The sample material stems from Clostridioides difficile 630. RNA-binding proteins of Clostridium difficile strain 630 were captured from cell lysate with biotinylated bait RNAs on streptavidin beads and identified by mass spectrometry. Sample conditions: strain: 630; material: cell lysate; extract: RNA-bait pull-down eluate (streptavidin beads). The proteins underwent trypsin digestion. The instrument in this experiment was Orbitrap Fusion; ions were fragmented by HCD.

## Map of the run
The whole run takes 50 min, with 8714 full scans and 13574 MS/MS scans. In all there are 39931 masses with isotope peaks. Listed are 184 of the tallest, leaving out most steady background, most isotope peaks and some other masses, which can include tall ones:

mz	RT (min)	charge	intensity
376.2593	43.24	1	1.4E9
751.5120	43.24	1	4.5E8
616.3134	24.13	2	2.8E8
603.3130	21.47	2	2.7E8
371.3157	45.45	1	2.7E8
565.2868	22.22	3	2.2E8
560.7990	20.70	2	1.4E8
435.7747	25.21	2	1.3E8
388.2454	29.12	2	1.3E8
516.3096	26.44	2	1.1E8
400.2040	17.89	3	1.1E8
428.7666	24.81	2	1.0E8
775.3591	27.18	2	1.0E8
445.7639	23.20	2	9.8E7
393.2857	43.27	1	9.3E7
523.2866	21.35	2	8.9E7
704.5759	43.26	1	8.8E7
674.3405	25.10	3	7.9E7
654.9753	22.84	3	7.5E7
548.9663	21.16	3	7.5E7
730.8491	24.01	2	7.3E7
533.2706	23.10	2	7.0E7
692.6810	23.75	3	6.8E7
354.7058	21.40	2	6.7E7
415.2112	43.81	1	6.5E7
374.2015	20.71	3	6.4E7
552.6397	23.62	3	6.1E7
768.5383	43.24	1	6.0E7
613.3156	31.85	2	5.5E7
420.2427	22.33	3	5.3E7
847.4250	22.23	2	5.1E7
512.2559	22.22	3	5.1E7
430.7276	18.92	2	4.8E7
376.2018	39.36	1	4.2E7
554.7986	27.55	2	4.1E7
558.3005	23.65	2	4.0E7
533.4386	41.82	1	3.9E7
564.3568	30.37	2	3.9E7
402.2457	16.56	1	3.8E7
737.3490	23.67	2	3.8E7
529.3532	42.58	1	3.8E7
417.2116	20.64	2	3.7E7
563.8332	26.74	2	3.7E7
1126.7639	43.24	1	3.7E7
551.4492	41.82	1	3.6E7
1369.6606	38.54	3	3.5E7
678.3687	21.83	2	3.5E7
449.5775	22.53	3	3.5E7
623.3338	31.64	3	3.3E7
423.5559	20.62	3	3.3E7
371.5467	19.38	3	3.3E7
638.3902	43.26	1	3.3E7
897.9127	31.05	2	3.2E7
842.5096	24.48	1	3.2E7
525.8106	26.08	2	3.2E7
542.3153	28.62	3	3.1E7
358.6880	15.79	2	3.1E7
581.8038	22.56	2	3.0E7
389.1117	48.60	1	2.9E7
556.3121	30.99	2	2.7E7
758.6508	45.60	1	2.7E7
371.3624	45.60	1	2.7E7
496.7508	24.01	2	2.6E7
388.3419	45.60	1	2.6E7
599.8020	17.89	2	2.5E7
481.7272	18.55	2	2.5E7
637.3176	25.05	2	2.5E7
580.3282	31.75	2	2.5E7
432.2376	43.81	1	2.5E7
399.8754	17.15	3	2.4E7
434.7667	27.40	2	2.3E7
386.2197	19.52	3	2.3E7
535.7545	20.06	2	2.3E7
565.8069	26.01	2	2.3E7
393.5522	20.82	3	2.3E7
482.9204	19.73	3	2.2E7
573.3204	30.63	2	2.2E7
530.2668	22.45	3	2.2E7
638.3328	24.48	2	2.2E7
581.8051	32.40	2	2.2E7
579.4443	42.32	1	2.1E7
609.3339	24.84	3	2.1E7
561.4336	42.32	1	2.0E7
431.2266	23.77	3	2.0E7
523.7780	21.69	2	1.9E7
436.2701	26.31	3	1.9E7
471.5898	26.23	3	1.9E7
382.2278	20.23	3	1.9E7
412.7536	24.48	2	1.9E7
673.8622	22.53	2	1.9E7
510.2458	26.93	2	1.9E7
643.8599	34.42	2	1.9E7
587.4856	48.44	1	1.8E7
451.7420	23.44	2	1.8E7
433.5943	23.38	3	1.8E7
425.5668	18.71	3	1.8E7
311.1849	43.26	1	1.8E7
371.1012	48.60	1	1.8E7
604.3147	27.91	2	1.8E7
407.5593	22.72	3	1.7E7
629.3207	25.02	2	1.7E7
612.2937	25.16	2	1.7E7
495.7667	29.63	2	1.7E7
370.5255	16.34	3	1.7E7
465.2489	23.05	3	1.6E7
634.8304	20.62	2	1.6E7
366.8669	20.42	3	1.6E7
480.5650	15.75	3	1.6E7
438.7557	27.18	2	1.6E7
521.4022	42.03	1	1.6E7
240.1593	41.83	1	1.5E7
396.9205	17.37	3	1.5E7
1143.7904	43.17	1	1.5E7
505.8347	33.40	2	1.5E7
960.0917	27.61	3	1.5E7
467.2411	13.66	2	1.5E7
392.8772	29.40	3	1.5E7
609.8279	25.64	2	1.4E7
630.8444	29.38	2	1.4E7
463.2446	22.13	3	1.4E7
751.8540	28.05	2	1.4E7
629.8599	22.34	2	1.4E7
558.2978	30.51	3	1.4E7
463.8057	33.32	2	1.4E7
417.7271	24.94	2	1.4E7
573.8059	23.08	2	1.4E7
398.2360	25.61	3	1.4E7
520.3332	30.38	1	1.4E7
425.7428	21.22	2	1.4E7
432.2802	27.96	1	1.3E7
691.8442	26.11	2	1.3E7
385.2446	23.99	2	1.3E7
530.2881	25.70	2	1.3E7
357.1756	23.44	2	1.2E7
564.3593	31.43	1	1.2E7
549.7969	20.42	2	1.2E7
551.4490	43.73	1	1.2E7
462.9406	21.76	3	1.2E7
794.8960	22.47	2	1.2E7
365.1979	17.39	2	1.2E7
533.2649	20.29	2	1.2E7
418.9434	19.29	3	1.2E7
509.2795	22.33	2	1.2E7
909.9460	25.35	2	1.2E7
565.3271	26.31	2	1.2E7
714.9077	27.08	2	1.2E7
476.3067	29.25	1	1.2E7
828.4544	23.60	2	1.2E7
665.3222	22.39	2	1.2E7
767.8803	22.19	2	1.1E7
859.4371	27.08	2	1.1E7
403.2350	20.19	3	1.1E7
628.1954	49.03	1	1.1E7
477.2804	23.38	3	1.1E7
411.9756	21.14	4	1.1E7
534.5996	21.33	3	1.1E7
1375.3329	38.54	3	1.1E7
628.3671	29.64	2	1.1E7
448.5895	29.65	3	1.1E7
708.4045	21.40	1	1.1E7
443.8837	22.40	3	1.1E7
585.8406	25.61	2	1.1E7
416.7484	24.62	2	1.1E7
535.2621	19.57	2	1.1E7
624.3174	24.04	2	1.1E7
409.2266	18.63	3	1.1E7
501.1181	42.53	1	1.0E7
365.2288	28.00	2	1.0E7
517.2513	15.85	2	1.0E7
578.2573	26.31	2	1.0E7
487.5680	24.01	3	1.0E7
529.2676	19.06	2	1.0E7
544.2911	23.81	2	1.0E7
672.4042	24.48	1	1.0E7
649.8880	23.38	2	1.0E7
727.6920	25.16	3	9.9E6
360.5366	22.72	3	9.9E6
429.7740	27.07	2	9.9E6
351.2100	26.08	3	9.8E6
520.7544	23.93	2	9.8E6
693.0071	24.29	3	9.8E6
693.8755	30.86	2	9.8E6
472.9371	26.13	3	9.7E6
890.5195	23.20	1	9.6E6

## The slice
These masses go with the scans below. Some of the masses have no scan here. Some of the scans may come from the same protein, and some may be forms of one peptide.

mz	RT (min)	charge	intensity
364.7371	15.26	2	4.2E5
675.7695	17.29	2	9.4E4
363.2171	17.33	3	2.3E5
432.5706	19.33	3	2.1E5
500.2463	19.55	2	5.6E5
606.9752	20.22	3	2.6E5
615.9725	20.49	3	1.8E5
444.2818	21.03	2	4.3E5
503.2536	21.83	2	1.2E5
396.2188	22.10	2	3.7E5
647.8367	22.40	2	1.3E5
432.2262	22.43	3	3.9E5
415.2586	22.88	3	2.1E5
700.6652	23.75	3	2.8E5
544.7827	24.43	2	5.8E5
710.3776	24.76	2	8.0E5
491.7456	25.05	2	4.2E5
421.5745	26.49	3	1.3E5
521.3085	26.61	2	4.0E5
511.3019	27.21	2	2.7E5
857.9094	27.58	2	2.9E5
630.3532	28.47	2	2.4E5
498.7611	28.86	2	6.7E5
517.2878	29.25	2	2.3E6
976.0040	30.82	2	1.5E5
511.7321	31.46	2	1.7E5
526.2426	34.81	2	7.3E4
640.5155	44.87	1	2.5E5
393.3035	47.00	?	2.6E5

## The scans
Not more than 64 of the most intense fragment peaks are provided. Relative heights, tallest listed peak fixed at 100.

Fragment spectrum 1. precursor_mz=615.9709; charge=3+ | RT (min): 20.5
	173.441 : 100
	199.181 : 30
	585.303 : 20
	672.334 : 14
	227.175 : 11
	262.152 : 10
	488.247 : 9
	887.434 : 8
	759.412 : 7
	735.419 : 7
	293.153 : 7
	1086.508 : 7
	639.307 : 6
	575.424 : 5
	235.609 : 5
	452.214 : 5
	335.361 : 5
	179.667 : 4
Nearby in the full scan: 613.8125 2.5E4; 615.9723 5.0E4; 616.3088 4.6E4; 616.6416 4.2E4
Plausible peptides: {"IIINDKDM(ox)TNSPPESR": "highly likely"}
From: ABC-type quaternary amine transporter (CD630_35270, Q181C6)
Peak labels:
	173.441 : 100 unknown
	199.181 : 30 a(2)
	585.303 : 20 y(5)
	672.334 : 14 y(6)
	227.175 : 11 b(2)
	262.152 : 10 y(2)
	488.247 : 9 y(4)
	887.434 : 8 y(8)
	759.412 : 7 unknown
	735.419 : 7 unknown
	293.153 : 7 y(5)(2+)
	1086.508 : 7 unknown
	639.307 : 6 unknown
	575.424 : 5 unknown
	235.609 : 5 unknown
	452.214 : 5 unknown
	335.361 : 5 unknown
	179.667 : 4 unknown

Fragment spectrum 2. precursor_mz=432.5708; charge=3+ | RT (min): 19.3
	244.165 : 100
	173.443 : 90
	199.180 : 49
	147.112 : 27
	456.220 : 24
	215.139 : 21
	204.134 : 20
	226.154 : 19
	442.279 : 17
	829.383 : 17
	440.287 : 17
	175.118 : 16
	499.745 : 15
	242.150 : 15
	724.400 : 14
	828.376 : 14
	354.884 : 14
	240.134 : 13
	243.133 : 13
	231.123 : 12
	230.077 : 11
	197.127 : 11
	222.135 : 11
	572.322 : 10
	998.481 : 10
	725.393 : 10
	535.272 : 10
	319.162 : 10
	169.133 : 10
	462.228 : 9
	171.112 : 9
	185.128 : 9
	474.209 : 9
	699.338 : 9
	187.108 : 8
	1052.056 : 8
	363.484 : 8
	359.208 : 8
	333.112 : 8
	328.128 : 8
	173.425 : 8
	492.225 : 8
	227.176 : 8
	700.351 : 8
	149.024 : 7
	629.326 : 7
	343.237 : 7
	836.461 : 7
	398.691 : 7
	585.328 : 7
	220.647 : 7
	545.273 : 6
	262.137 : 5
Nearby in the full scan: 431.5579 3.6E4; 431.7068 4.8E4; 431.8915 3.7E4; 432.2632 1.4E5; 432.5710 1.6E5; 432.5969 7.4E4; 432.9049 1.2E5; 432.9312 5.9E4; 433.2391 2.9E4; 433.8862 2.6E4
Plausible peptides: {"IIAGLEDKHDGK": "almost certain"}
From: ABC-type quaternary amine transporter (CD630_35270, Q181C6)
Peak labels:
	244.165 : 100 unknown
	173.443 : 90 unknown
	199.180 : 49 a(2)
	147.112 : 27 y(1)
	456.220 : 24 y(4)
	215.139 : 21 unknown
	204.134 : 20 y(2)
	226.154 : 19 unknown
	442.279 : 17 unknown
	829.383 : 17 unknown
	440.287 : 17 unknown
	175.118 : 16 unknown
	499.745 : 15 y(9)(2+)
	242.150 : 15 int(IAG)
	724.400 : 14 unknown
	828.376 : 14 y(7)
	354.884 : 14 unknown
	240.134 : 13 unknown
	243.133 : 13 unknown
	231.123 : 12 unknown
	230.077 : 11 unknown
	197.127 : 11 unknown
	222.135 : 11 unknown
	572.322 : 10 unknown
	998.481 : 10 y(9)
	725.393 : 10 unknown
	535.272 : 10 y(10)(2+)
	319.162 : 10 y(3)
	169.133 : 10 unknown
	462.228 : 9 y(8)-H2O(2+)
	171.112 : 9 unknown
	185.128 : 9 unknown
	474.209 : 9 unknown
	699.338 : 9 y(6)
	187.108 : 8 y(2)-NH3
	1052.056 : 8 unknown
	363.484 : 8 unknown
	359.208 : 8 unknown
	333.112 : 8 unknown
	328.128 : 8 unknown
	173.425 : 8 unknown
	492.225 : 8 unknown
	227.176 : 8 b(2)
	700.351 : 8 unknown
	149.024 : 7 unknown
	629.326 : 7 unknown
	343.237 : 7 unknown
	836.461 : 7 unknown
	398.691 : 7 unknown
	585.328 : 7 unknown
	220.647 : 7 unknown
	545.273 : 6 unknown
	262.137 : 5 unknown

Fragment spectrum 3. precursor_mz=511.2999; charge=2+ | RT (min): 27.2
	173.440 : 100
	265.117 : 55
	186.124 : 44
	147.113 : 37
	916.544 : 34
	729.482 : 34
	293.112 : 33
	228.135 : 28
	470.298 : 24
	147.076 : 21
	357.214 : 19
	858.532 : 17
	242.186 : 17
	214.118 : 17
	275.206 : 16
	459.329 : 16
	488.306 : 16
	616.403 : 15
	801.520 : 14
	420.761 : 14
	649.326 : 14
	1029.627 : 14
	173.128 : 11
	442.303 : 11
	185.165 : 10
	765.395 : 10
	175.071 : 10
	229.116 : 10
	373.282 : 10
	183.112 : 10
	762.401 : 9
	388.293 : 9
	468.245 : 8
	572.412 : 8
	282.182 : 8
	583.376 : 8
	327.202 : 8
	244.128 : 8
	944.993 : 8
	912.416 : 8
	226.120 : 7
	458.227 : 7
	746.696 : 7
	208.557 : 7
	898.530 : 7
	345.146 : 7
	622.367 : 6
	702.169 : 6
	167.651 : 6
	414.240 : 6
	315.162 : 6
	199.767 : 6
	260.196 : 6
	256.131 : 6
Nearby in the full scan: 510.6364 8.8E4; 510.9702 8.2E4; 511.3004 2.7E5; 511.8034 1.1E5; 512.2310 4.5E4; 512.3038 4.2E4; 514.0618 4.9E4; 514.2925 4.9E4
Plausible peptides: {"YEIKDLIK": "almost certain"}
From: 2-thiocytidine tRNA biosynthesis protein TtcA (CD630_23980, Q181Y4)
Peak labels:
	173.440 : 100 unknown
	265.117 : 55 a(2)
	186.124 : 44 unknown
	147.113 : 37 y(1)
	916.544 : 34 unknown
	729.482 : 34 y(6)
	293.112 : 33 b(2)
	228.135 : 28 unknown
	470.298 : 24 y(4)-H2O
	147.076 : 21 unknown
	357.214 : 19 int(IKD)
	858.532 : 17 y(7)
	242.186 : 17 y(2)-H2O
	214.118 : 17 unknown
	275.206 : 16 unknown
	459.329 : 16 unknown
	488.306 : 16 y(4)
	616.403 : 15 y(5)
	801.520 : 14 unknown
	420.761 : 14 y(7)-H2O(2+)
	649.326 : 14 b(5)
	1029.627 : 14 unknown
	173.128 : 11 unknown
	442.303 : 11 unknown
	185.165 : 10 unknown
	765.395 : 10 unknown
	175.071 : 10 unknown
	229.116 : 10 unknown
	373.282 : 10 y(3)
	183.112 : 10 unknown
	762.401 : 9 b(6)
	388.293 : 9 unknown
	468.245 : 8 unknown
	572.412 : 8 unknown
	282.182 : 8 unknown
	583.376 : 8 unknown
	327.202 : 8 unknown
	244.128 : 8 unknown
	944.993 : 8 unknown
	912.416 : 8 unknown
	226.120 : 7 unknown
	458.227 : 7 unknown
	746.696 : 7 unknown
	208.557 : 7 unknown
	898.530 : 7 unknown
	345.146 : 7 unknown
	622.367 : 6 unknown
	702.169 : 6 unknown
	167.651 : 6 unknown
	414.240 : 6 unknown
	315.162 : 6 unknown
	199.767 : 6 unknown
	260.196 : 6 y(2)
	256.131 : 6 unknown
Probably mixed in: SSLNVIDTQIAIKK, charge 3, m/z 510.64; its peaks: 175.07 b(2); 275.21 y(2); 388.29 y(3); 459.33 y(4); 572.41 y(5); 801.52 y(7); 916.54 y(8); 1029.63 y(9)

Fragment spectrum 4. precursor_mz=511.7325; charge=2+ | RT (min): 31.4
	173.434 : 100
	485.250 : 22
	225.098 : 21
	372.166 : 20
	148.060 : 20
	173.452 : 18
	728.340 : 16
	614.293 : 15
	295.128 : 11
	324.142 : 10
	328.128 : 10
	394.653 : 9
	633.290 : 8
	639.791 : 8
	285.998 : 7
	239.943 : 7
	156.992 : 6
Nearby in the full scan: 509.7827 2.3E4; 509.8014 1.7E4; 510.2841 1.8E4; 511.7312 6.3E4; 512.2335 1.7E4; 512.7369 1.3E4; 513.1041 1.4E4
Plausible peptides: {"HSFLENFE": "almost certain"}
From: 2-thiocytidine tRNA biosynthesis protein TtcA (CD630_23980, Q181Y4)
Peak labels:
	173.434 : 100 unknown
	485.250 : 22 b(4)
	225.098 : 21 b(2)
	372.166 : 20 b(3)
	148.060 : 20 y(1)
	173.452 : 18 unknown
	728.340 : 16 b(6)
	614.293 : 15 b(5)
	295.128 : 11 y(2)
	324.142 : 10 unknown
	328.128 : 10 unknown
	394.653 : 9 unknown
	633.290 : 8 y(5)-H2O
	639.791 : 8 unknown
	285.998 : 7 unknown
	239.943 : 7 unknown
	156.992 : 6 unknown

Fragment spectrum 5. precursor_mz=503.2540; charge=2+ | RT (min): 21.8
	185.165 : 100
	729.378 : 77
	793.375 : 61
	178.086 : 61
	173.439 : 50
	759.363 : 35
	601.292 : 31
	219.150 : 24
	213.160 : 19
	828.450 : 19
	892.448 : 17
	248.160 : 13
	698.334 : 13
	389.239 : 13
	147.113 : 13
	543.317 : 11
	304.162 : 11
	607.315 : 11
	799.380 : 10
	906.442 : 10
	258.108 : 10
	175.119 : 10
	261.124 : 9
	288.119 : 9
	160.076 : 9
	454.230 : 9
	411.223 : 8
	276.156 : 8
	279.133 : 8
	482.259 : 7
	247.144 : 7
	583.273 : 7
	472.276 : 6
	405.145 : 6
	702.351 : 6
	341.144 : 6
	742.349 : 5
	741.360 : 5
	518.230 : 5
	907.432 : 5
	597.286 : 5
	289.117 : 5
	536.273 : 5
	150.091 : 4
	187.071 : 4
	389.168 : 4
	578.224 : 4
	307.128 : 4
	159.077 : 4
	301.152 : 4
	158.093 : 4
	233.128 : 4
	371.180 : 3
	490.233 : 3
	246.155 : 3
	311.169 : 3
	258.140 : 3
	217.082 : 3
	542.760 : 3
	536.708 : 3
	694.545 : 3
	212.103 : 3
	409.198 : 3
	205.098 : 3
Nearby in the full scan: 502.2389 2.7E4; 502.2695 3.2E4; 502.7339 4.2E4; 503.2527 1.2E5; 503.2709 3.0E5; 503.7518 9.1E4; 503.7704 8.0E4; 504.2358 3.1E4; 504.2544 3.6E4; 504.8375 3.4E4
Plausible peptides: {"VFGTPAEER": "almost certain"}
From: Peptidase M20 domain-containing protein 2 (CD630_07790, Q189X4)
Peak labels:
	185.165 : 100 unknown
	729.378 : 77 unknown
	793.375 : 61 unknown
	178.086 : 61 unknown
	173.439 : 50 unknown
	759.363 : 35 y(7)
	601.292 : 31 y(5)
	219.150 : 24 a(2)
	213.160 : 19 unknown
	828.450 : 19 unknown
	892.448 : 17 unknown
	248.160 : 13 unknown
	698.334 : 13 unknown
	389.239 : 13 unknown
	147.113 : 13 unknown
	543.317 : 11 unknown
	304.162 : 11 b(3)
	607.315 : 11 unknown
	799.380 : 10 unknown
	906.442 : 10 y(8)
	258.108 : 10 unknown
	175.119 : 10 y(1)
	261.124 : 9 unknown
	288.119 : 9 unknown
	160.076 : 9 unknown
	454.230 : 9 unknown
	411.223 : 8 unknown
	276.156 : 8 unknown
	279.133 : 8 unknown
	482.259 : 7 unknown
	247.144 : 7 b(2)
	583.273 : 7 y(5)-H2O
	472.276 : 6 unknown
	405.145 : 6 unknown
	702.351 : 6 b(7)
	341.144 : 6 unknown
	742.349 : 5 y(7)-NH3
	741.360 : 5 y(7)-H2O
	518.230 : 5 unknown
	907.432 : 5 unknown
	597.286 : 5 unknown
	289.117 : 5 unknown
	536.273 : 5 unknown
	150.091 : 4 unknown
	187.071 : 4 unknown
	389.168 : 4 unknown
	578.224 : 4 unknown
	307.128 : 4 unknown
	159.077 : 4 unknown
	301.152 : 4 y(5)(2+)
	158.093 : 4 y(1)-NH3
	233.128 : 4 unknown
	371.180 : 3 y(7)-H2O(2+)
	490.233 : 3 unknown
	246.155 : 3 unknown
	311.169 : 3 unknown
	258.140 : 3 unknown
	217.082 : 3 unknown
	542.760 : 3 unknown
	536.708 : 3 unknown
	694.545 : 3 unknown
	212.103 : 3 unknown
	409.198 : 3 unknown
	205.098 : 3 unknown

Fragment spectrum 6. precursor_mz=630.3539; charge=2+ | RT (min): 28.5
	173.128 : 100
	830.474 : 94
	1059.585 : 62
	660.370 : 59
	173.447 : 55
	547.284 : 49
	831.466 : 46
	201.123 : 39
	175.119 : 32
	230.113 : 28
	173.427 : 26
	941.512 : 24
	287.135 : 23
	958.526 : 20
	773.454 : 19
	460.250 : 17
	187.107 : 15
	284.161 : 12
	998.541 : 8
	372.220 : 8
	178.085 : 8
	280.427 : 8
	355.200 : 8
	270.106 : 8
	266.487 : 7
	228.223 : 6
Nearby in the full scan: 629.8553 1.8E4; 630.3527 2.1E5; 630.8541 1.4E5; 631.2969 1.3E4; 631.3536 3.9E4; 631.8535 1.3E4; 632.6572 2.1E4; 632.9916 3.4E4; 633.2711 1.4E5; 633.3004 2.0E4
Plausible peptides: {"TVTQGIISGLDR": "almost certain"}
From: Serine protease, HrtA family (CD630_32840, Q180C8)
Peak labels:
	173.128 : 100 a(2)
	830.474 : 94 y(8)
	1059.585 : 62 y(10)
	660.370 : 59 y(6)
	173.447 : 55 unknown
	547.284 : 49 y(5)
	831.466 : 46 unknown
	201.123 : 39 b(2)
	175.119 : 32 y(1)
	230.113 : 28 int(TQ)
	173.427 : 26 unknown
	941.512 : 24 y(9)-NH3
	287.135 : 23 int(TQG)
	958.526 : 20 y(9)
	773.454 : 19 y(7)
	460.250 : 17 y(4)
	187.107 : 15 unknown
	284.161 : 12 b(3)-H2O
	998.541 : 8 unknown
	372.220 : 8 unknown
	178.085 : 8 unknown
	280.427 : 8 unknown
	355.200 : 8 unknown
	270.106 : 8 unknown
	266.487 : 7 unknown
	228.223 : 6 unknown

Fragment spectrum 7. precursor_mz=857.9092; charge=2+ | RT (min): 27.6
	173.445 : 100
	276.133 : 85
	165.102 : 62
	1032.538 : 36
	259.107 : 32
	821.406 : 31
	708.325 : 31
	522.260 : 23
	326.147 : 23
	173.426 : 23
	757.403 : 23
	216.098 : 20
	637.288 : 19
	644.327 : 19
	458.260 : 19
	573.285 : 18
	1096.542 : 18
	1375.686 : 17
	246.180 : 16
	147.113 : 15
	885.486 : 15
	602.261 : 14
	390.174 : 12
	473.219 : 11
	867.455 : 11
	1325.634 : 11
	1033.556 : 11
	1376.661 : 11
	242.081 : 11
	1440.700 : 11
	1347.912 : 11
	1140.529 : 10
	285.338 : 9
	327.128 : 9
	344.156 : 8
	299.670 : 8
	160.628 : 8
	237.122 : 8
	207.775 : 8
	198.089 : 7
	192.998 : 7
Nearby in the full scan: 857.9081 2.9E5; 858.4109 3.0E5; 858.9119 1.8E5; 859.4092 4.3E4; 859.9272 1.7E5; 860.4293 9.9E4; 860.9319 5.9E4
Plausible peptides: {"FQNTQFQLADM(ox)EVK": "almost certain"}
From: Butyryl-CoA dehydrogenase (bcd2, Q18AQ1)
Peak labels:
	173.445 : 100 unknown
	276.133 : 85 b(2)
	165.102 : 62 unknown
	1032.538 : 36 y(9)-CH4SO
	259.107 : 32 b(2)-NH3
	821.406 : 31 y(7)
	708.325 : 31 y(6)
	522.260 : 23 y(4)
	326.147 : 23 int(QNT-H2O)
	173.426 : 23 unknown
	757.403 : 23 unknown
	216.098 : 20 unknown
	637.288 : 19 y(5)
	644.327 : 19 y(6)-CH4SO
	458.260 : 19 y(4)-CH4SO
	573.285 : 18 y(5)-CH4SO
	1096.542 : 18 y(9)
	1375.686 : 17 y(12)-CH4SO
	246.180 : 16 y(2)
	147.113 : 15 y(1)
	885.486 : 15 unknown
	602.261 : 14 b(5)-NH3
	390.174 : 12 b(3)
	473.219 : 11 b(4)-H2O
	867.455 : 11 unknown
	1325.634 : 11 y(11)
	1033.556 : 11 unknown
	1376.661 : 11 unknown
	242.081 : 11 unknown
	1440.700 : 11 unknown
	1347.912 : 11 unknown
	1140.529 : 10 unknown
	285.338 : 9 unknown
	327.128 : 9 unknown
	344.156 : 8 int(QNT)
	299.670 : 8 unknown
	160.628 : 8 unknown
	237.122 : 8 unknown
	207.775 : 8 unknown
	198.089 : 7 unknown
	192.998 : 7 unknown

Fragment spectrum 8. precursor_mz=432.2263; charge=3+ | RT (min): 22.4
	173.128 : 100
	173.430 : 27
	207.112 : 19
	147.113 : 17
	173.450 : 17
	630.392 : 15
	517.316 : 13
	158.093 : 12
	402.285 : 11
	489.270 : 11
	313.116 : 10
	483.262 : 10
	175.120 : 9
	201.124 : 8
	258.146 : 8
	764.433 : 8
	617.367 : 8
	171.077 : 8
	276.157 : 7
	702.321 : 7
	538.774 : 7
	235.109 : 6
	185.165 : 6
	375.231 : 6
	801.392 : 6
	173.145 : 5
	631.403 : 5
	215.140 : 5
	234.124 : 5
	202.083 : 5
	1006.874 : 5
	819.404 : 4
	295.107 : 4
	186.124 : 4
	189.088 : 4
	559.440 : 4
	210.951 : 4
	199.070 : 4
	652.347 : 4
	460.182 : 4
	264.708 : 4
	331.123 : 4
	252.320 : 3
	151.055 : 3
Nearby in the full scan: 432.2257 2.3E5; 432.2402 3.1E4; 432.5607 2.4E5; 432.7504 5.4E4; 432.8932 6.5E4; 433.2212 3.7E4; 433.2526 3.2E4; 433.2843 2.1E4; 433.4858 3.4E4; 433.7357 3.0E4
Plausible peptides: {"SLESNFKNVEK": "almost certain"}
From: 2-thiocytidine tRNA biosynthesis protein TtcA (CD630_23980, Q181Y4)
Peak labels:
	173.128 : 100 a(2)
	173.430 : 27 unknown
	207.112 : 19 unknown
	147.113 : 17 y(1)
	173.450 : 17 unknown
	630.392 : 15 unknown
	517.316 : 13 unknown
	158.093 : 12 unknown
	402.285 : 11 unknown
	489.270 : 11 y(4)
	313.116 : 10 unknown
	483.262 : 10 y(8)(2+)
	175.120 : 9 unknown
	201.124 : 8 b(2)
	258.146 : 8 y(2)-H2O
	764.433 : 8 y(6)
	617.367 : 8 y(5)
	171.077 : 8 unknown
	276.157 : 7 y(2)
	702.321 : 7 unknown
	538.774 : 7 y(9)-H2O(2+)
	235.109 : 6 unknown
	185.165 : 6 unknown
	375.231 : 6 y(3)
	801.392 : 6 unknown
	173.145 : 5 unknown
	631.403 : 5 unknown
	215.140 : 5 unknown
	234.124 : 5 unknown
	202.083 : 5 int(SN)
	1006.874 : 5 unknown
	819.404 : 4 unknown
	295.107 : 4 unknown
	186.124 : 4 unknown
	189.088 : 4 unknown
	559.440 : 4 unknown
	210.951 : 4 unknown
	199.070 : 4 unknown
	652.347 : 4 unknown
	460.182 : 4 unknown
	264.708 : 4 unknown
	331.123 : 4 unknown
	252.320 : 3 unknown
	151.055 : 3 unknown

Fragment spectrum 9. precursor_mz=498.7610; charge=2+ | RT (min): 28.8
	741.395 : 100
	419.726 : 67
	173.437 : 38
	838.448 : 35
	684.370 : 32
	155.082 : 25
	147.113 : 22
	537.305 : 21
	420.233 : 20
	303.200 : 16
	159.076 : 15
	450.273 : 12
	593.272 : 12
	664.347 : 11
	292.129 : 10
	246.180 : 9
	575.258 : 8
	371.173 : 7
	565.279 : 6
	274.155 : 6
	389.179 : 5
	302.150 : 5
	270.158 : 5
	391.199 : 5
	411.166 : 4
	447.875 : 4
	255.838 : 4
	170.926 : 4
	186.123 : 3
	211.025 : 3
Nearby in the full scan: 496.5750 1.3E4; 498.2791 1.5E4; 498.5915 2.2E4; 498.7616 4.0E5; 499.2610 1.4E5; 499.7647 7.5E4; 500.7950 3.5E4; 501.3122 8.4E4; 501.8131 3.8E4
Plausible peptides: {"GTPGFSFGVK": "almost certain"}
From: Butyryl-CoA dehydrogenase (bcd2, Q18AQ1)
Peak labels:
	741.395 : 100 y(7)
	419.726 : 67 y(8)(2+)
	173.437 : 38 unknown
	838.448 : 35 y(8)
	684.370 : 32 y(6)
	155.082 : 25 int(PG)
	147.113 : 22 y(1)
	537.305 : 21 y(5)
	420.233 : 20 unknown
	303.200 : 16 y(3)
	159.076 : 15 b(2)
	450.273 : 12 y(4)
	593.272 : 12 int(PGFSFG)
	664.347 : 11 unknown
	292.129 : 10 int(GFS)
	246.180 : 9 y(2)
	575.258 : 8 unknown
	371.173 : 7 unknown
	565.279 : 6 unknown
	274.155 : 6 unknown
	389.179 : 5 int(PGFS)
	302.150 : 5 int(PGF)
	270.158 : 5 unknown
	391.199 : 5 int(SFGV)
	411.166 : 4 unknown
	447.875 : 4 unknown
	255.838 : 4 unknown
	170.926 : 4 unknown
	186.123 : 3 unknown
	211.025 : 3 unknown

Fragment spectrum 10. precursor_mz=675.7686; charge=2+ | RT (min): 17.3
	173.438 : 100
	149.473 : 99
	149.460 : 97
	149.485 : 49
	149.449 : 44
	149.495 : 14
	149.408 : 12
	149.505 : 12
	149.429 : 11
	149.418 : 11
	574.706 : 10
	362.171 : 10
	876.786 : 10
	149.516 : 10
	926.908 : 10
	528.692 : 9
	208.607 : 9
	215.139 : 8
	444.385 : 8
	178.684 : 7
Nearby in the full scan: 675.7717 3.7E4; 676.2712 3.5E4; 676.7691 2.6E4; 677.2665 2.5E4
Plausible peptides: unidentified

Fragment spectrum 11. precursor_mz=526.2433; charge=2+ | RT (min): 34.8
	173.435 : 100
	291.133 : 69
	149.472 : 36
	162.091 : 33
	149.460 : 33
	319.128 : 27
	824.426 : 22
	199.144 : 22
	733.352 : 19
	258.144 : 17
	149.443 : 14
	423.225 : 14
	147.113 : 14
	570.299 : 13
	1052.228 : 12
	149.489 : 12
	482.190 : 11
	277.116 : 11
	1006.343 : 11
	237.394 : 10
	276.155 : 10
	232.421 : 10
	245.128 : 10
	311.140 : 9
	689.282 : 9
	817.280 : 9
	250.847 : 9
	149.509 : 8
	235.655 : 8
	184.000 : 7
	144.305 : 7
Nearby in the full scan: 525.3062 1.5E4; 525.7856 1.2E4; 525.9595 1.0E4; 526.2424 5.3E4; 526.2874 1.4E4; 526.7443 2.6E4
Plausible peptides: none found

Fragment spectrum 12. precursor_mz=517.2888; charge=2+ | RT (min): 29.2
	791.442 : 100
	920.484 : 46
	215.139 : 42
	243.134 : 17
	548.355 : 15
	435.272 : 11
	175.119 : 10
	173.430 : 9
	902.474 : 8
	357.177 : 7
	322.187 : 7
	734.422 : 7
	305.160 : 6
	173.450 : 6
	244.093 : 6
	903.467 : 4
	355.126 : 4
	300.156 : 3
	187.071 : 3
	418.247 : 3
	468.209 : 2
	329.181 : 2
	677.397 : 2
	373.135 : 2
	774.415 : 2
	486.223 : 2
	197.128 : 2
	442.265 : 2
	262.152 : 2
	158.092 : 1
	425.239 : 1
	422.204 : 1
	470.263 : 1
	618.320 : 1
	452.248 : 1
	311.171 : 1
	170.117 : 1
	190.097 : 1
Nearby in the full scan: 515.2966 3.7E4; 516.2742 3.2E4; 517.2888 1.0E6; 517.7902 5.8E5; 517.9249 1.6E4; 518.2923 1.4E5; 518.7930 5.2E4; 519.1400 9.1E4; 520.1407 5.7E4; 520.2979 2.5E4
Plausible peptides: {"IEGGEIIFR": "almost certain"}
From: ABC-type transport system, ATP-binding protein putative oligopeptide transport system (CD630_26710, Q183A5)
Peak labels:
	791.442 : 100 y(7)
	920.484 : 46 y(8)
	215.139 : 42 a(2)
	243.134 : 17 b(2)
	548.355 : 15 y(4)
	435.272 : 11 y(3)
	175.119 : 10 y(1)
	173.430 : 9 unknown
	902.474 : 8 y(8)-H2O
	357.177 : 7 b(4)
	322.187 : 7 y(2)
	734.422 : 7 y(6)
	305.160 : 6 y(2)-NH3
	173.450 : 6 unknown
	244.093 : 6 int(EGG)
	903.467 : 4 unknown
	355.126 : 4 unknown
	300.156 : 3 b(3)
	187.071 : 3 int(EG)
	418.247 : 3 y(3)-NH3
	468.209 : 2 b(5)-H2O
	329.181 : 2 a(4)
	677.397 : 2 y(5)
	373.135 : 2 int(EGGE)
	774.415 : 2 y(7)-NH3
	486.223 : 2 b(5)
	197.128 : 2 unknown
	442.265 : 2 unknown
	262.152 : 2 unknown
	158.092 : 1 y(1)-NH3
	425.239 : 1 unknown
	422.204 : 1 unknown
	470.263 : 1 unknown
	618.320 : 1 unknown
	452.248 : 1 unknown
	311.171 : 1 unknown
	170.117 : 1 unknown
	190.097 : 1 unknown

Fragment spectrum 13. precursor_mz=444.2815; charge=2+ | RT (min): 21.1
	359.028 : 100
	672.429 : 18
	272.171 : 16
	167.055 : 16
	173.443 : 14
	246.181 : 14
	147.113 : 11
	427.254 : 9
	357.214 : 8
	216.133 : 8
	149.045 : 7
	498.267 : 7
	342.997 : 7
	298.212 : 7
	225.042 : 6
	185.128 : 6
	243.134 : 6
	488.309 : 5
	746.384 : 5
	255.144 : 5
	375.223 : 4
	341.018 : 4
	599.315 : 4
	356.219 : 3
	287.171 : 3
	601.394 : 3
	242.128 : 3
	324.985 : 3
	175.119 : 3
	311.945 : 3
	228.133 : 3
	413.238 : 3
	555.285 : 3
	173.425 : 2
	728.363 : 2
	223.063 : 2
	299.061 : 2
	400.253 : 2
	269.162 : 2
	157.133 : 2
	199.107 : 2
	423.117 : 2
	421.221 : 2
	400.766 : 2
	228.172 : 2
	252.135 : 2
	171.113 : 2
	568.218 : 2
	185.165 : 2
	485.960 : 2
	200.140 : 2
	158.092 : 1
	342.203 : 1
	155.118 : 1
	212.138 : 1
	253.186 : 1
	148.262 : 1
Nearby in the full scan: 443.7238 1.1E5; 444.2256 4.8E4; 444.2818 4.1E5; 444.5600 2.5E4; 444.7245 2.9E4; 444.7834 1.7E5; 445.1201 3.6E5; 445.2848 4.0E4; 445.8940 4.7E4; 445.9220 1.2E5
Plausible peptides: {"SKALIEVK": "almost certain"}
From: ABC-type transport system, ATP-binding protein putative oligopeptide transport system (CD630_26710, Q183A5)
Peak labels:
	359.028 : 100 unknown
	672.429 : 18 y(6)
	272.171 : 16 unknown
	167.055 : 16 unknown
	173.443 : 14 unknown
	246.181 : 14 y(2)
	147.113 : 11 y(1)
	427.254 : 9 int(ALIE)
	357.214 : 8 y(3)-H2O
	216.133 : 8 b(2)
	149.045 : 7 unknown
	498.267 : 7 unknown
	342.997 : 7 unknown
	298.212 : 7 int(ALI)
	225.042 : 6 unknown
	185.128 : 6 unknown
	243.134 : 6 unknown
	488.309 : 5 y(4)
	746.384 : 5 unknown
	255.144 : 5 unknown
	375.223 : 4 y(3)
	341.018 : 4 unknown
	599.315 : 4 unknown
	356.219 : 3 int(LIE)
	287.171 : 3 b(3)
	601.394 : 3 y(5)
	242.128 : 3 unknown
	324.985 : 3 unknown
	175.119 : 3 unknown
	311.945 : 3 unknown
	228.133 : 3 unknown
	413.238 : 3 unknown
	555.285 : 3 unknown
	173.425 : 2 unknown
	728.363 : 2 unknown
	223.063 : 2 unknown
	299.061 : 2 unknown
	400.253 : 2 b(4)
	269.162 : 2 b(3)-H2O
	157.133 : 2 unknown
	199.107 : 2 b(2)-NH3
	423.117 : 2 unknown
	421.221 : 2 unknown
	400.766 : 2 y(7)(2+)
	228.172 : 2 y(2)-H2O
	252.135 : 2 unknown
	171.113 : 2 unknown
	568.218 : 2 unknown
	185.165 : 2 unknown
	485.960 : 2 unknown
	200.140 : 2 unknown
	158.092 : 1 unknown
	342.203 : 1 int(IEV)
	155.118 : 1 unknown
	212.138 : 1 unknown
	253.186 : 1 unknown
	148.262 : 1 unknown

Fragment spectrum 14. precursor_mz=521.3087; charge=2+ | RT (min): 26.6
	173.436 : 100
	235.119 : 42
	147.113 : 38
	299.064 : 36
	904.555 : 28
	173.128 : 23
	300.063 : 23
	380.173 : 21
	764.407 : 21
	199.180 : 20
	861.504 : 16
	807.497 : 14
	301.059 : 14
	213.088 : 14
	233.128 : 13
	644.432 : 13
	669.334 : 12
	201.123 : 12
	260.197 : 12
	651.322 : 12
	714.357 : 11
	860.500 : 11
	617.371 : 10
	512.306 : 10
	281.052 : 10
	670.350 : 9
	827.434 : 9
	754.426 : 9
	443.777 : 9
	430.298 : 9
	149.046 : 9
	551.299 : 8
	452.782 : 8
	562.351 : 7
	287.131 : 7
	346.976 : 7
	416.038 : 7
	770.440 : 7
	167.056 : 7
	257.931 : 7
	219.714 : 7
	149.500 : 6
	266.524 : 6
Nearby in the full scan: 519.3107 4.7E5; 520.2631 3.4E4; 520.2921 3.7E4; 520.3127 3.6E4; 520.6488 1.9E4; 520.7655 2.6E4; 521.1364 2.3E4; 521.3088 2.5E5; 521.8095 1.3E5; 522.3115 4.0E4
Plausible peptides: {"HPYTIGLLK": "almost certain"}
From: ABC-type transport system, ATP-binding protein putative oligopeptide transport system (CD630_26710, Q183A5)
Peak labels:
	173.436 : 100 unknown
	235.119 : 42 b(2)
	147.113 : 38 y(1)
	299.064 : 36 unknown
	904.555 : 28 y(8)
	173.128 : 23 unknown
	300.063 : 23 unknown
	380.173 : 21 b(3)-H2O
	764.407 : 21 b(7)-H2O
	199.180 : 20 unknown
	861.504 : 16 unknown
	807.497 : 14 y(7)
	301.059 : 14 unknown
	213.088 : 14 unknown
	233.128 : 13 unknown
	644.432 : 13 y(6)
	669.334 : 12 b(6)
	201.123 : 12 unknown
	260.197 : 12 y(2)
	651.322 : 12 b(6)-H2O
	714.357 : 11 unknown
	860.500 : 11 unknown
	617.371 : 10 unknown
	512.306 : 10 prec-H2O(2+)
	281.052 : 10 unknown
	670.350 : 9 unknown
	827.434 : 9 unknown
	754.426 : 9 unknown
	443.777 : 9 y(8)-H2O(2+)
	430.298 : 9 y(4)
	149.046 : 9 unknown
	551.299 : 8 unknown
	452.782 : 8 y(8)(2+)
	562.351 : 7 unknown
	287.131 : 7 unknown
	346.976 : 7 unknown
	416.038 : 7 unknown
	770.440 : 7 unknown
	167.056 : 7 unknown
	257.931 : 7 unknown
	219.714 : 7 unknown
	149.500 : 6 unknown
	266.524 : 6 unknown

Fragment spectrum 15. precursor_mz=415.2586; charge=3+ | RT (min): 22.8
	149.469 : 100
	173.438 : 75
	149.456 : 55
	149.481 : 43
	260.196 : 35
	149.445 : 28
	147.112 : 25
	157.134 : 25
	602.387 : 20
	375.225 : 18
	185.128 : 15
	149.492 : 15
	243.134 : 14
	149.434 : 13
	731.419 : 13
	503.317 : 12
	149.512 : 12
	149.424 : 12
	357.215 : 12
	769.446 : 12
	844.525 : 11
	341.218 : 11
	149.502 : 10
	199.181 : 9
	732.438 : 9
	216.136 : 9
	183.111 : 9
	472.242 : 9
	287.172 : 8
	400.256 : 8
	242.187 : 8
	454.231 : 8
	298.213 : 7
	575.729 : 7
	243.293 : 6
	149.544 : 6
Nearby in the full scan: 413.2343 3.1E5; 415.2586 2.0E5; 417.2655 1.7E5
Compared with scan 13, the neutral mass is about 356.21 Da heavier. Recurring here: that scan's b(2), b(3), b(4) and y(1). Moved by the same mass: that scan's y(2) to 602.39 (y(5) here), y(3) to 731.42 (y(6) here), y(4) to 844.53 (y(7) here).
Plausible peptides: {"SKALIEVKDLK": "almost certain"}
From: ABC-type transport system, ATP-binding protein putative oligopeptide transport system (CD630_26710, Q183A5)
Peak labels:
	149.469 : 100 unknown
	173.438 : 75 unknown
	149.456 : 55 unknown
	149.481 : 43 unknown
	260.196 : 35 y(2)
	149.445 : 28 unknown
	147.112 : 25 y(1)
	157.134 : 25 unknown
	602.387 : 20 y(5)
	375.225 : 18 y(3)
	185.128 : 15 unknown
	149.492 : 15 unknown
	243.134 : 14 unknown
	149.434 : 13 unknown
	731.419 : 13 y(6)
	503.317 : 12 y(4)
	149.512 : 12 unknown
	149.424 : 12 unknown
	357.215 : 12 y(3)-H2O
	769.446 : 12 unknown
	844.525 : 11 y(7)
	341.218 : 11 unknown
	149.502 : 10 unknown
	199.181 : 9 unknown
	732.438 : 9 unknown
	216.136 : 9 b(2)
	183.111 : 9 unknown
	472.242 : 9 int(EVKD)
	287.172 : 8 b(3)
	400.256 : 8 b(4)
	242.187 : 8 y(2)-H2O
	454.231 : 8 unknown
	298.213 : 7 int(ALI)
	575.729 : 7 unknown
	243.293 : 6 unknown
	149.544 : 6 unknown

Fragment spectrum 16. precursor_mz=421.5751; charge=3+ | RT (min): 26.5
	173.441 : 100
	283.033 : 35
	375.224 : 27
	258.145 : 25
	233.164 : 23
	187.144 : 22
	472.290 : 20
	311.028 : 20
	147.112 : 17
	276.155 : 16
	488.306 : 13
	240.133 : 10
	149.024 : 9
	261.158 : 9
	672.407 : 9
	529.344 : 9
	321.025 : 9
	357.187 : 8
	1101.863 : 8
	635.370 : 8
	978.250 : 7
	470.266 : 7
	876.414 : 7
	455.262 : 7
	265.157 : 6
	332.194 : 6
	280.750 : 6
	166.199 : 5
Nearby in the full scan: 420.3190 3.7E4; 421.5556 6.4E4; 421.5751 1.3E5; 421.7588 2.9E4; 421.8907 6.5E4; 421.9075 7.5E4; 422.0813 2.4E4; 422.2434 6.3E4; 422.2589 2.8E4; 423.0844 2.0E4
Plausible peptides: {"GNKGISAFIVEK": "almost certain"}
From: Butyryl-CoA dehydrogenase (bcd2, Q18AQ1)
Peak labels:
	173.441 : 100 unknown
	283.033 : 35 unknown
	375.224 : 27 y(3)
	258.145 : 25 y(2)-H2O
	233.164 : 23 unknown
	187.144 : 22 unknown
	472.290 : 20 unknown
	311.028 : 20 unknown
	147.112 : 17 y(1)
	276.155 : 16 y(2)
	488.306 : 13 y(4)
	240.133 : 10 unknown
	149.024 : 9 unknown
	261.158 : 9 unknown
	672.407 : 9 unknown
	529.344 : 9 unknown
	321.025 : 9 unknown
	357.187 : 8 b(4)
	1101.863 : 8 unknown
	635.370 : 8 y(5)
	978.250 : 7 unknown
	470.266 : 7 b(5)
	876.414 : 7 unknown
	455.262 : 7 unknown
	265.157 : 6 unknown
	332.194 : 6 int(AFI)
	280.750 : 6 unknown
	166.199 : 5 unknown

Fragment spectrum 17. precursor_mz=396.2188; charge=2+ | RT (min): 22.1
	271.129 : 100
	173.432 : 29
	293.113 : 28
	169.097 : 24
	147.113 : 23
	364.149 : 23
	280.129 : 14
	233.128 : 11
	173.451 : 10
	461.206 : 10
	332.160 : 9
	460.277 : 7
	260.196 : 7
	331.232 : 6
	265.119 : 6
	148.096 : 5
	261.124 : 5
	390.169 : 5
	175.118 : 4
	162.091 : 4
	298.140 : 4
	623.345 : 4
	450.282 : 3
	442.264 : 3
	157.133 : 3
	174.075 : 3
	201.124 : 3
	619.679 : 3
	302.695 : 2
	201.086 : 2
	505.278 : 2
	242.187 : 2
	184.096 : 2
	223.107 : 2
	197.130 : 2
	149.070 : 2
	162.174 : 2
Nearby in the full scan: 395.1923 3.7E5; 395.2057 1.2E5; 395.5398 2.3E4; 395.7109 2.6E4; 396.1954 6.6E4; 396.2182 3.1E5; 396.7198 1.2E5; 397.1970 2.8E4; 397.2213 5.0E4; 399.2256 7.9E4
Plausible peptides: {"IM(ox)AEAIK": "almost certain"}
From: Oxidoreductase (CD630_16230, Q186H7)
Peak labels:
	271.129 : 100 unknown
	173.432 : 29 unknown
	293.113 : 28 unknown
	169.097 : 24 unknown
	147.113 : 23 y(1)
	364.149 : 23 unknown
	280.129 : 14 unknown
	233.128 : 11 a(2)
	173.451 : 10 unknown
	461.206 : 10 b(4)
	332.160 : 9 b(3)
	460.277 : 7 y(4)
	260.196 : 7 y(2)
	331.232 : 6 y(3)
	265.119 : 6 unknown
	148.096 : 5 unknown
	261.124 : 5 b(2)
	390.169 : 5 unknown
	175.118 : 4 unknown
	162.091 : 4 unknown
	298.140 : 4 unknown
	623.345 : 4 unknown
	450.282 : 3 unknown
	442.264 : 3 y(4)-H2O
	157.133 : 3 unknown
	174.075 : 3 unknown
	201.124 : 3 unknown
	619.679 : 3 unknown
	302.695 : 2 unknown
	201.086 : 2 unknown
	505.278 : 2 unknown
	242.187 : 2 y(2)-H2O
	184.096 : 2 unknown
	223.107 : 2 unknown
	197.130 : 2 b(2)-CH4SO
	149.070 : 2 unknown
	162.174 : 2 unknown

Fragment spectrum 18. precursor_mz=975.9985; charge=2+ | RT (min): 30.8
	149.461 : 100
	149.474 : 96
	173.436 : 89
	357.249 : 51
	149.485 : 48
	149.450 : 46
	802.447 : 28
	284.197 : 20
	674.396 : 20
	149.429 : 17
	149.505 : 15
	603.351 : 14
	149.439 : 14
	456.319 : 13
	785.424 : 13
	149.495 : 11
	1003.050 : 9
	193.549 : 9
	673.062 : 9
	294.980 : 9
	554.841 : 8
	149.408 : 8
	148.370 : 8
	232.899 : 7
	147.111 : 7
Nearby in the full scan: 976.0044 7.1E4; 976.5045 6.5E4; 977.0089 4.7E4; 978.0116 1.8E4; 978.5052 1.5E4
Plausible peptides: unassigned

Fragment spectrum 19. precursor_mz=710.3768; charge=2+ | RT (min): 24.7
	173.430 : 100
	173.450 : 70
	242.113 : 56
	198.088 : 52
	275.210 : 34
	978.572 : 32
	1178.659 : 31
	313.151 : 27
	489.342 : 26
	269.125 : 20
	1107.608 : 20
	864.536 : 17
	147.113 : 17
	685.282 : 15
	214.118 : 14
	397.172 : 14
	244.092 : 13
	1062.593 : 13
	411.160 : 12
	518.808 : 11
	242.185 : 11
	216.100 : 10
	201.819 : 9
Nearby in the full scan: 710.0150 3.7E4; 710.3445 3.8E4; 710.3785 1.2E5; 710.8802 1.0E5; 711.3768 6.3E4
Plausible peptides: none found

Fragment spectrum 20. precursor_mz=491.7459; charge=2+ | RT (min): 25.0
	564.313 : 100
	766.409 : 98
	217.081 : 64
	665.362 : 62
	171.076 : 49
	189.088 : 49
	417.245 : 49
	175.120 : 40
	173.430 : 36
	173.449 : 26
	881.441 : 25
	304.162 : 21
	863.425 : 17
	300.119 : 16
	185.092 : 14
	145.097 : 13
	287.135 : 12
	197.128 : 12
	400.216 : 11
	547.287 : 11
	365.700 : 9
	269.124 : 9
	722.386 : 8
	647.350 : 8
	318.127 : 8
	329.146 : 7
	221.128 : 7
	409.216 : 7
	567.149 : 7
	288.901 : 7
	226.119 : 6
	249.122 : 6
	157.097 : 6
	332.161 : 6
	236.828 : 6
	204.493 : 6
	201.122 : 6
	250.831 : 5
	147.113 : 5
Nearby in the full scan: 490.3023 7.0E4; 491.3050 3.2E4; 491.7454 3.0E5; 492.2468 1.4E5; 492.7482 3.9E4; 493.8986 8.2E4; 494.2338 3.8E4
Plausible peptides: {"TDTTFLER": "almost certain"}
From: Tetracycline resistance protein Tn5397 (tetM, Q188V1)
Peak labels:
	564.313 : 100 y(4)
	766.409 : 98 y(6)
	217.081 : 64 b(2)
	665.362 : 62 y(5)
	171.076 : 49 unknown
	189.088 : 49 a(2)
	417.245 : 49 y(3)
	175.120 : 40 y(1)
	173.430 : 36 unknown
	173.449 : 26 unknown
	881.441 : 25 y(7)
	304.162 : 21 y(2)
	863.425 : 17 y(7)-H2O
	300.119 : 16 b(3)-H2O
	185.092 : 14 unknown
	145.097 : 13 unknown
	287.135 : 12 y(2)-NH3
	197.128 : 12 unknown
	400.216 : 11 y(3)-NH3
	547.287 : 11 y(4)-NH3
	365.700 : 9 unknown
	269.124 : 9 unknown
	722.386 : 8 unknown
	647.350 : 8 y(5)-H2O
	318.127 : 8 b(3)
	329.146 : 7 unknown
	221.128 : 7 int(TF-CO)
	409.216 : 7 unknown
	567.149 : 7 unknown
	288.901 : 7 unknown
	226.119 : 6 unknown
	249.122 : 6 int(TF)
	157.097 : 6 unknown
	332.161 : 6 unknown
	236.828 : 6 unknown
	204.493 : 6 unknown
	201.122 : 6 unknown
	250.831 : 5 unknown
	147.113 : 5 unknown

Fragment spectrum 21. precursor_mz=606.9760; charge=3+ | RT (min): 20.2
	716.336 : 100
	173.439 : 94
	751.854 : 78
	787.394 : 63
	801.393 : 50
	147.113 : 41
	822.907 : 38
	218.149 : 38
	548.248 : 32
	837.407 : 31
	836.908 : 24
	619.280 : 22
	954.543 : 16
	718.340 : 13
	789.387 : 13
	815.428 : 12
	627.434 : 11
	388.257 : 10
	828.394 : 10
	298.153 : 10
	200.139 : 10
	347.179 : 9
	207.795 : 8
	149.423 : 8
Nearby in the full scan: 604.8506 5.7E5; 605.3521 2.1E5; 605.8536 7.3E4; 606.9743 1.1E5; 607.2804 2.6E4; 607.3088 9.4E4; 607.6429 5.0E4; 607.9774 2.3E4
Plausible peptides: {"RFEDAVAAGNREDAVAK": "almost certain"}
From: Small ribosomal subunit protein bS20 (rpsT, Q182G1)
Peak labels:
	716.336 : 100 b(13)(2+)
	173.439 : 94 unknown
	751.854 : 78 b(14)(2+)
	787.394 : 63 unknown
	801.393 : 50 b(15)(2+)
	147.113 : 41 y(1)
	822.907 : 38 y(16)-H2O(2+)
	218.149 : 38 y(2)
	548.248 : 32 b(4)
	837.407 : 31 b(16)(2+)+i
	836.908 : 24 b(16)(2+)
	619.280 : 22 b(5)
	954.543 : 16 unknown
	718.340 : 13 unknown
	789.387 : 13 b(7)
	815.428 : 12 unknown
	627.434 : 11 unknown
	388.257 : 10 y(4)
	828.394 : 10 b(16)-NH3(2+)
	298.153 : 10 unknown
	200.139 : 10 y(2)-H2O
	347.179 : 9 unknown
	207.795 : 8 unknown
	149.423 : 8 unknown

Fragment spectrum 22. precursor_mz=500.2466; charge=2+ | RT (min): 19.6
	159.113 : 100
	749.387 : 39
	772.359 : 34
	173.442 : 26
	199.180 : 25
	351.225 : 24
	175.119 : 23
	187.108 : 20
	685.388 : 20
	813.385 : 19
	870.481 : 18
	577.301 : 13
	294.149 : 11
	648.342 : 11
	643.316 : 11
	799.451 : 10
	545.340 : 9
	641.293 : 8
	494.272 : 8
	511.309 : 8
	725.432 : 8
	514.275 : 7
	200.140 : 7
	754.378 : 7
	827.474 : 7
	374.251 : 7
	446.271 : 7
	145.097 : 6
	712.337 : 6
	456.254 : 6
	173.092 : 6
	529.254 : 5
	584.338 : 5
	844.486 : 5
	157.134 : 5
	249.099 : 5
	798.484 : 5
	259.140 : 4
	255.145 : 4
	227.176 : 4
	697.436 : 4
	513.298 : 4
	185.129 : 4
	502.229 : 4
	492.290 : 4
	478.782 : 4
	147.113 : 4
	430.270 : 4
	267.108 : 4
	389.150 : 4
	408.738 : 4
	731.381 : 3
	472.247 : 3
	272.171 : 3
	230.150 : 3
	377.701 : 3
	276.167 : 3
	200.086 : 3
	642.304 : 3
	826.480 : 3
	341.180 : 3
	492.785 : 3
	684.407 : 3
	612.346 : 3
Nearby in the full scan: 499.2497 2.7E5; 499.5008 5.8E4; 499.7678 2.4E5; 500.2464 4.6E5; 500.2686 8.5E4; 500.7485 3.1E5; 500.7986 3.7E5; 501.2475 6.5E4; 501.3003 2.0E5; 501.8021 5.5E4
Plausible peptides: {"SVTAM(ox)SLM(ox)K": "almost certain"}
From: ABC-type transport system, ATP-binding protein putative oligopeptide transport system (CD630_26710, Q183A5)
Peak labels:
	159.113 : 100 a(2)
	749.387 : 39 y(7)-CH4SO
	772.359 : 34 unknown
	173.442 : 26 unknown
	199.180 : 25 unknown
	351.225 : 24 unknown
	175.119 : 23 unknown
	187.108 : 20 b(2)
	685.388 : 20 unknown
	813.385 : 19 y(7)
	870.481 : 18 unknown
	577.301 : 13 y(5)-CH4SO
	294.149 : 11 y(2)
	648.342 : 11 y(6)-CH4SO
	643.316 : 11 unknown
	799.451 : 10 unknown
	545.340 : 9 unknown
	641.293 : 8 unknown
	494.272 : 8 unknown
	511.309 : 8 unknown
	725.432 : 8 unknown
	514.275 : 7 unknown
	200.140 : 7 unknown
	754.378 : 7 unknown
	827.474 : 7 unknown
	374.251 : 7 unknown
	446.271 : 7 unknown
	145.097 : 6 unknown
	712.337 : 6 y(6)
	456.254 : 6 unknown
	173.092 : 6 unknown
	529.254 : 5 unknown
	584.338 : 5 unknown
	844.486 : 5 unknown
	157.134 : 5 unknown
	249.099 : 5 unknown
	798.484 : 5 unknown
	259.140 : 4 unknown
	255.145 : 4 unknown
	227.176 : 4 unknown
	697.436 : 4 unknown
	513.298 : 4 unknown
	185.129 : 4 unknown
	502.229 : 4 unknown
	492.290 : 4 unknown
	478.782 : 4 unknown
	147.113 : 4 y(1)
	430.270 : 4 y(4)-CH4SO
	267.108 : 4 unknown
	389.150 : 4 unknown
	408.738 : 4 unknown
	731.381 : 3 unknown
	472.247 : 3 unknown
	272.171 : 3 unknown
	230.150 : 3 y(2)-CH4SO
	377.701 : 3 unknown
	276.167 : 3 unknown
	200.086 : 3 unknown
	642.304 : 3 unknown
	826.480 : 3 unknown
	341.180 : 3 b(4)-H2O
	492.785 : 3 unknown
	684.407 : 3 unknown
	612.346 : 3 unknown

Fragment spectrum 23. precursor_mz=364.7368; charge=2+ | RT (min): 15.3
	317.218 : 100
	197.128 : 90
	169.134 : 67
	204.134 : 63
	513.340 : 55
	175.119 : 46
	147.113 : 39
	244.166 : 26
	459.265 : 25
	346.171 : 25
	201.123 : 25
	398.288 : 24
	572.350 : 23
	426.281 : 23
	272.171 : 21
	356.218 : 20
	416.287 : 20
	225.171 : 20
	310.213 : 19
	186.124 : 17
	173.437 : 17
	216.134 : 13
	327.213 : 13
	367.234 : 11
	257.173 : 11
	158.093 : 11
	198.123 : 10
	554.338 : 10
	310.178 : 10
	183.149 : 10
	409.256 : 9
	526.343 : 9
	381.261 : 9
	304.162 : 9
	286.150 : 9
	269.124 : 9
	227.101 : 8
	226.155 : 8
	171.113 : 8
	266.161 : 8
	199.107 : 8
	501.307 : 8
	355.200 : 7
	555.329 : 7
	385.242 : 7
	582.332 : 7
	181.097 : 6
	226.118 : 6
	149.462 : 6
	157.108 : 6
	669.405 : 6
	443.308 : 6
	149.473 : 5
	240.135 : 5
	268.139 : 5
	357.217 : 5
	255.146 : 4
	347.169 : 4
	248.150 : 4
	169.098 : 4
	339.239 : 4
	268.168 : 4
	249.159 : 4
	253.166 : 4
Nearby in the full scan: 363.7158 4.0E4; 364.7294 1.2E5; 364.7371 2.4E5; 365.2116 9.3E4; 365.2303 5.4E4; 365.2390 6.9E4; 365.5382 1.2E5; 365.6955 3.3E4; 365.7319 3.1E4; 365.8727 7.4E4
Plausible peptides: {"SKPVLGK": "more likely than not"}
From: ABC-type transport system, ATP-binding protein putative oligopeptide transport system (CD630_26710, Q183A5), if the peptide is right
Peak labels:
	317.218 : 100 y(3)
	197.128 : 90 unknown
	169.134 : 67 unknown
	204.134 : 63 y(2)
	513.340 : 55 y(5)
	175.119 : 46 unknown
	147.113 : 39 y(1)
	244.166 : 26 unknown
	459.265 : 25 unknown
	346.171 : 25 unknown
	201.123 : 25 unknown
	398.288 : 24 unknown
	572.350 : 23 unknown
	426.281 : 23 unknown
	272.171 : 21 unknown
	356.218 : 20 unknown
	416.287 : 20 y(4)
	225.171 : 20 unknown
	310.213 : 19 int(PVL)
	186.124 : 17 y(2)-H2O
	173.437 : 17 unknown
	216.134 : 13 b(2)
	327.213 : 13 unknown
	367.234 : 11 int(PVLG)
	257.173 : 11 y(5)(2+)
	158.093 : 11 unknown
	198.123 : 10 b(2)-H2O
	554.338 : 10 unknown
	310.178 : 10 unknown
	183.149 : 10 unknown
	409.256 : 9 unknown
	526.343 : 9 unknown
	381.261 : 9 unknown
	304.162 : 9 unknown
	286.150 : 9 unknown
	269.124 : 9 unknown
	227.101 : 8 unknown
	226.155 : 8 unknown
	171.113 : 8 unknown
	266.161 : 8 unknown
	199.107 : 8 b(2)-NH3
	501.307 : 8 unknown
	355.200 : 7 unknown
	555.329 : 7 unknown
	385.242 : 7 unknown
	582.332 : 7 unknown
	181.097 : 6 unknown
	226.118 : 6 unknown
	149.462 : 6 unknown
	157.108 : 6 unknown
	669.405 : 6 unknown
	443.308 : 6 unknown
	149.473 : 5 unknown
	240.135 : 5 unknown
	268.139 : 5 unknown
	357.217 : 5 unknown
	255.146 : 4 unknown
	347.169 : 4 unknown
	248.150 : 4 unknown
	169.098 : 4 unknown
	339.239 : 4 unknown
	268.168 : 4 unknown
	249.159 : 4 unknown
	253.166 : 4 unknown

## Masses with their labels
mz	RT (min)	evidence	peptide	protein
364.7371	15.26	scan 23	SKPVLGK (uncertain)	ABC-type transport system, ATP-binding protein putative oligopeptide transport system (Q183A5), if the peptide is right
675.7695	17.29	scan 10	unknown	-
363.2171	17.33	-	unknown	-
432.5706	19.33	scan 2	IIAGLEDKHDGK	ABC-type quaternary amine transporter (Q181C6)
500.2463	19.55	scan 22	SVTAM(ox)SLM(ox)K	ABC-type transport system, ATP-binding protein putative oligopeptide transport system (Q183A5)
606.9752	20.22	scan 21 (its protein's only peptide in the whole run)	RFEDAVAAGNREDAVAK	rpsT (rests on one peptide)
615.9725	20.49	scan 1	IIINDKDM(ox)TNSPPESR	ABC-type quaternary amine transporter (Q181C6)
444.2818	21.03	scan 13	SKALIEVK	ABC-type transport system, ATP-binding protein putative oligopeptide transport system (Q183A5)
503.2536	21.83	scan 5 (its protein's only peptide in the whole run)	VFGTPAEER	Peptidase M20 domain-containing protein 2 (Q189X4) (rests on one peptide)
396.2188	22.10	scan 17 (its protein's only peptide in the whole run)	IM(ox)AEAIK	Oxidoreductase (Q186H7) (rests on one peptide)
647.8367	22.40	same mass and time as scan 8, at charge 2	SLESNFKNVEK	2-thiocytidine tRNA biosynthesis protein TtcA (Q181Y4)
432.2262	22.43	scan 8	SLESNFKNVEK	2-thiocytidine tRNA biosynthesis protein TtcA (Q181Y4)
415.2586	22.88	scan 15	SKALIEVKDLK	ABC-type transport system, ATP-binding protein putative oligopeptide transport system (Q183A5)
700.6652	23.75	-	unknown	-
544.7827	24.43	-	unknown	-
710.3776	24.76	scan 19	unknown	-
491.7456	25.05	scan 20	TDTTFLER	tetM
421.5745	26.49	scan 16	GNKGISAFIVEK	bcd2
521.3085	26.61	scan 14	HPYTIGLLK	ABC-type transport system, ATP-binding protein putative oligopeptide transport system (Q183A5)
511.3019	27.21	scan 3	YEIKDLIK	2-thiocytidine tRNA biosynthesis protein TtcA (Q181Y4)
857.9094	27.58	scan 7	FQNTQFQLADM(ox)EVK	bcd2
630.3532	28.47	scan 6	TVTQGIISGLDR	Serine protease, HrtA family (Q180C8)
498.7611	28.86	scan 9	GTPGFSFGVK	bcd2
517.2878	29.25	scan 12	IEGGEIIFR	ABC-type transport system, ATP-binding protein putative oligopeptide transport system (Q183A5)
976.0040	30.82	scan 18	unknown	-
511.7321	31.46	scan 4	HSFLENFE	2-thiocytidine tRNA biosynthesis protein TtcA (Q181Y4)
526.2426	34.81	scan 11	unknown	-
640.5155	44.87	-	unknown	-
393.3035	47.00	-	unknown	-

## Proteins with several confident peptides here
- Scans 1 and 2: 2 peptides of ABC-type quaternary amine transporter (CD630_35270, Q181C6). These scans cover residues 48-75 of its 331 residues.
- Scans 3, 4 and 8: 3 peptides of 2-thiocytidine tRNA biosynthesis protein TtcA (CD630_23980, Q181Y4). These scans cover residues 237-255 and 279-286 of its 286 residues.
- Scans 7, 9 and 16: 3 peptides of Butyryl-CoA dehydrogenase (bcd2, Q18AQ1). These scans cover residues 176-197 and 277-290 of its 378 residues.
- Scans 12, 13, 14, 15 and 22: 5 peptides of ABC-type transport system, ATP-binding protein putative oligopeptide transport system (CD630_26710, Q183A5). These scans cover residues 2-12, 49-57, 64-72 and 248-256 of its 325 residues. Scan 23 may belong here too.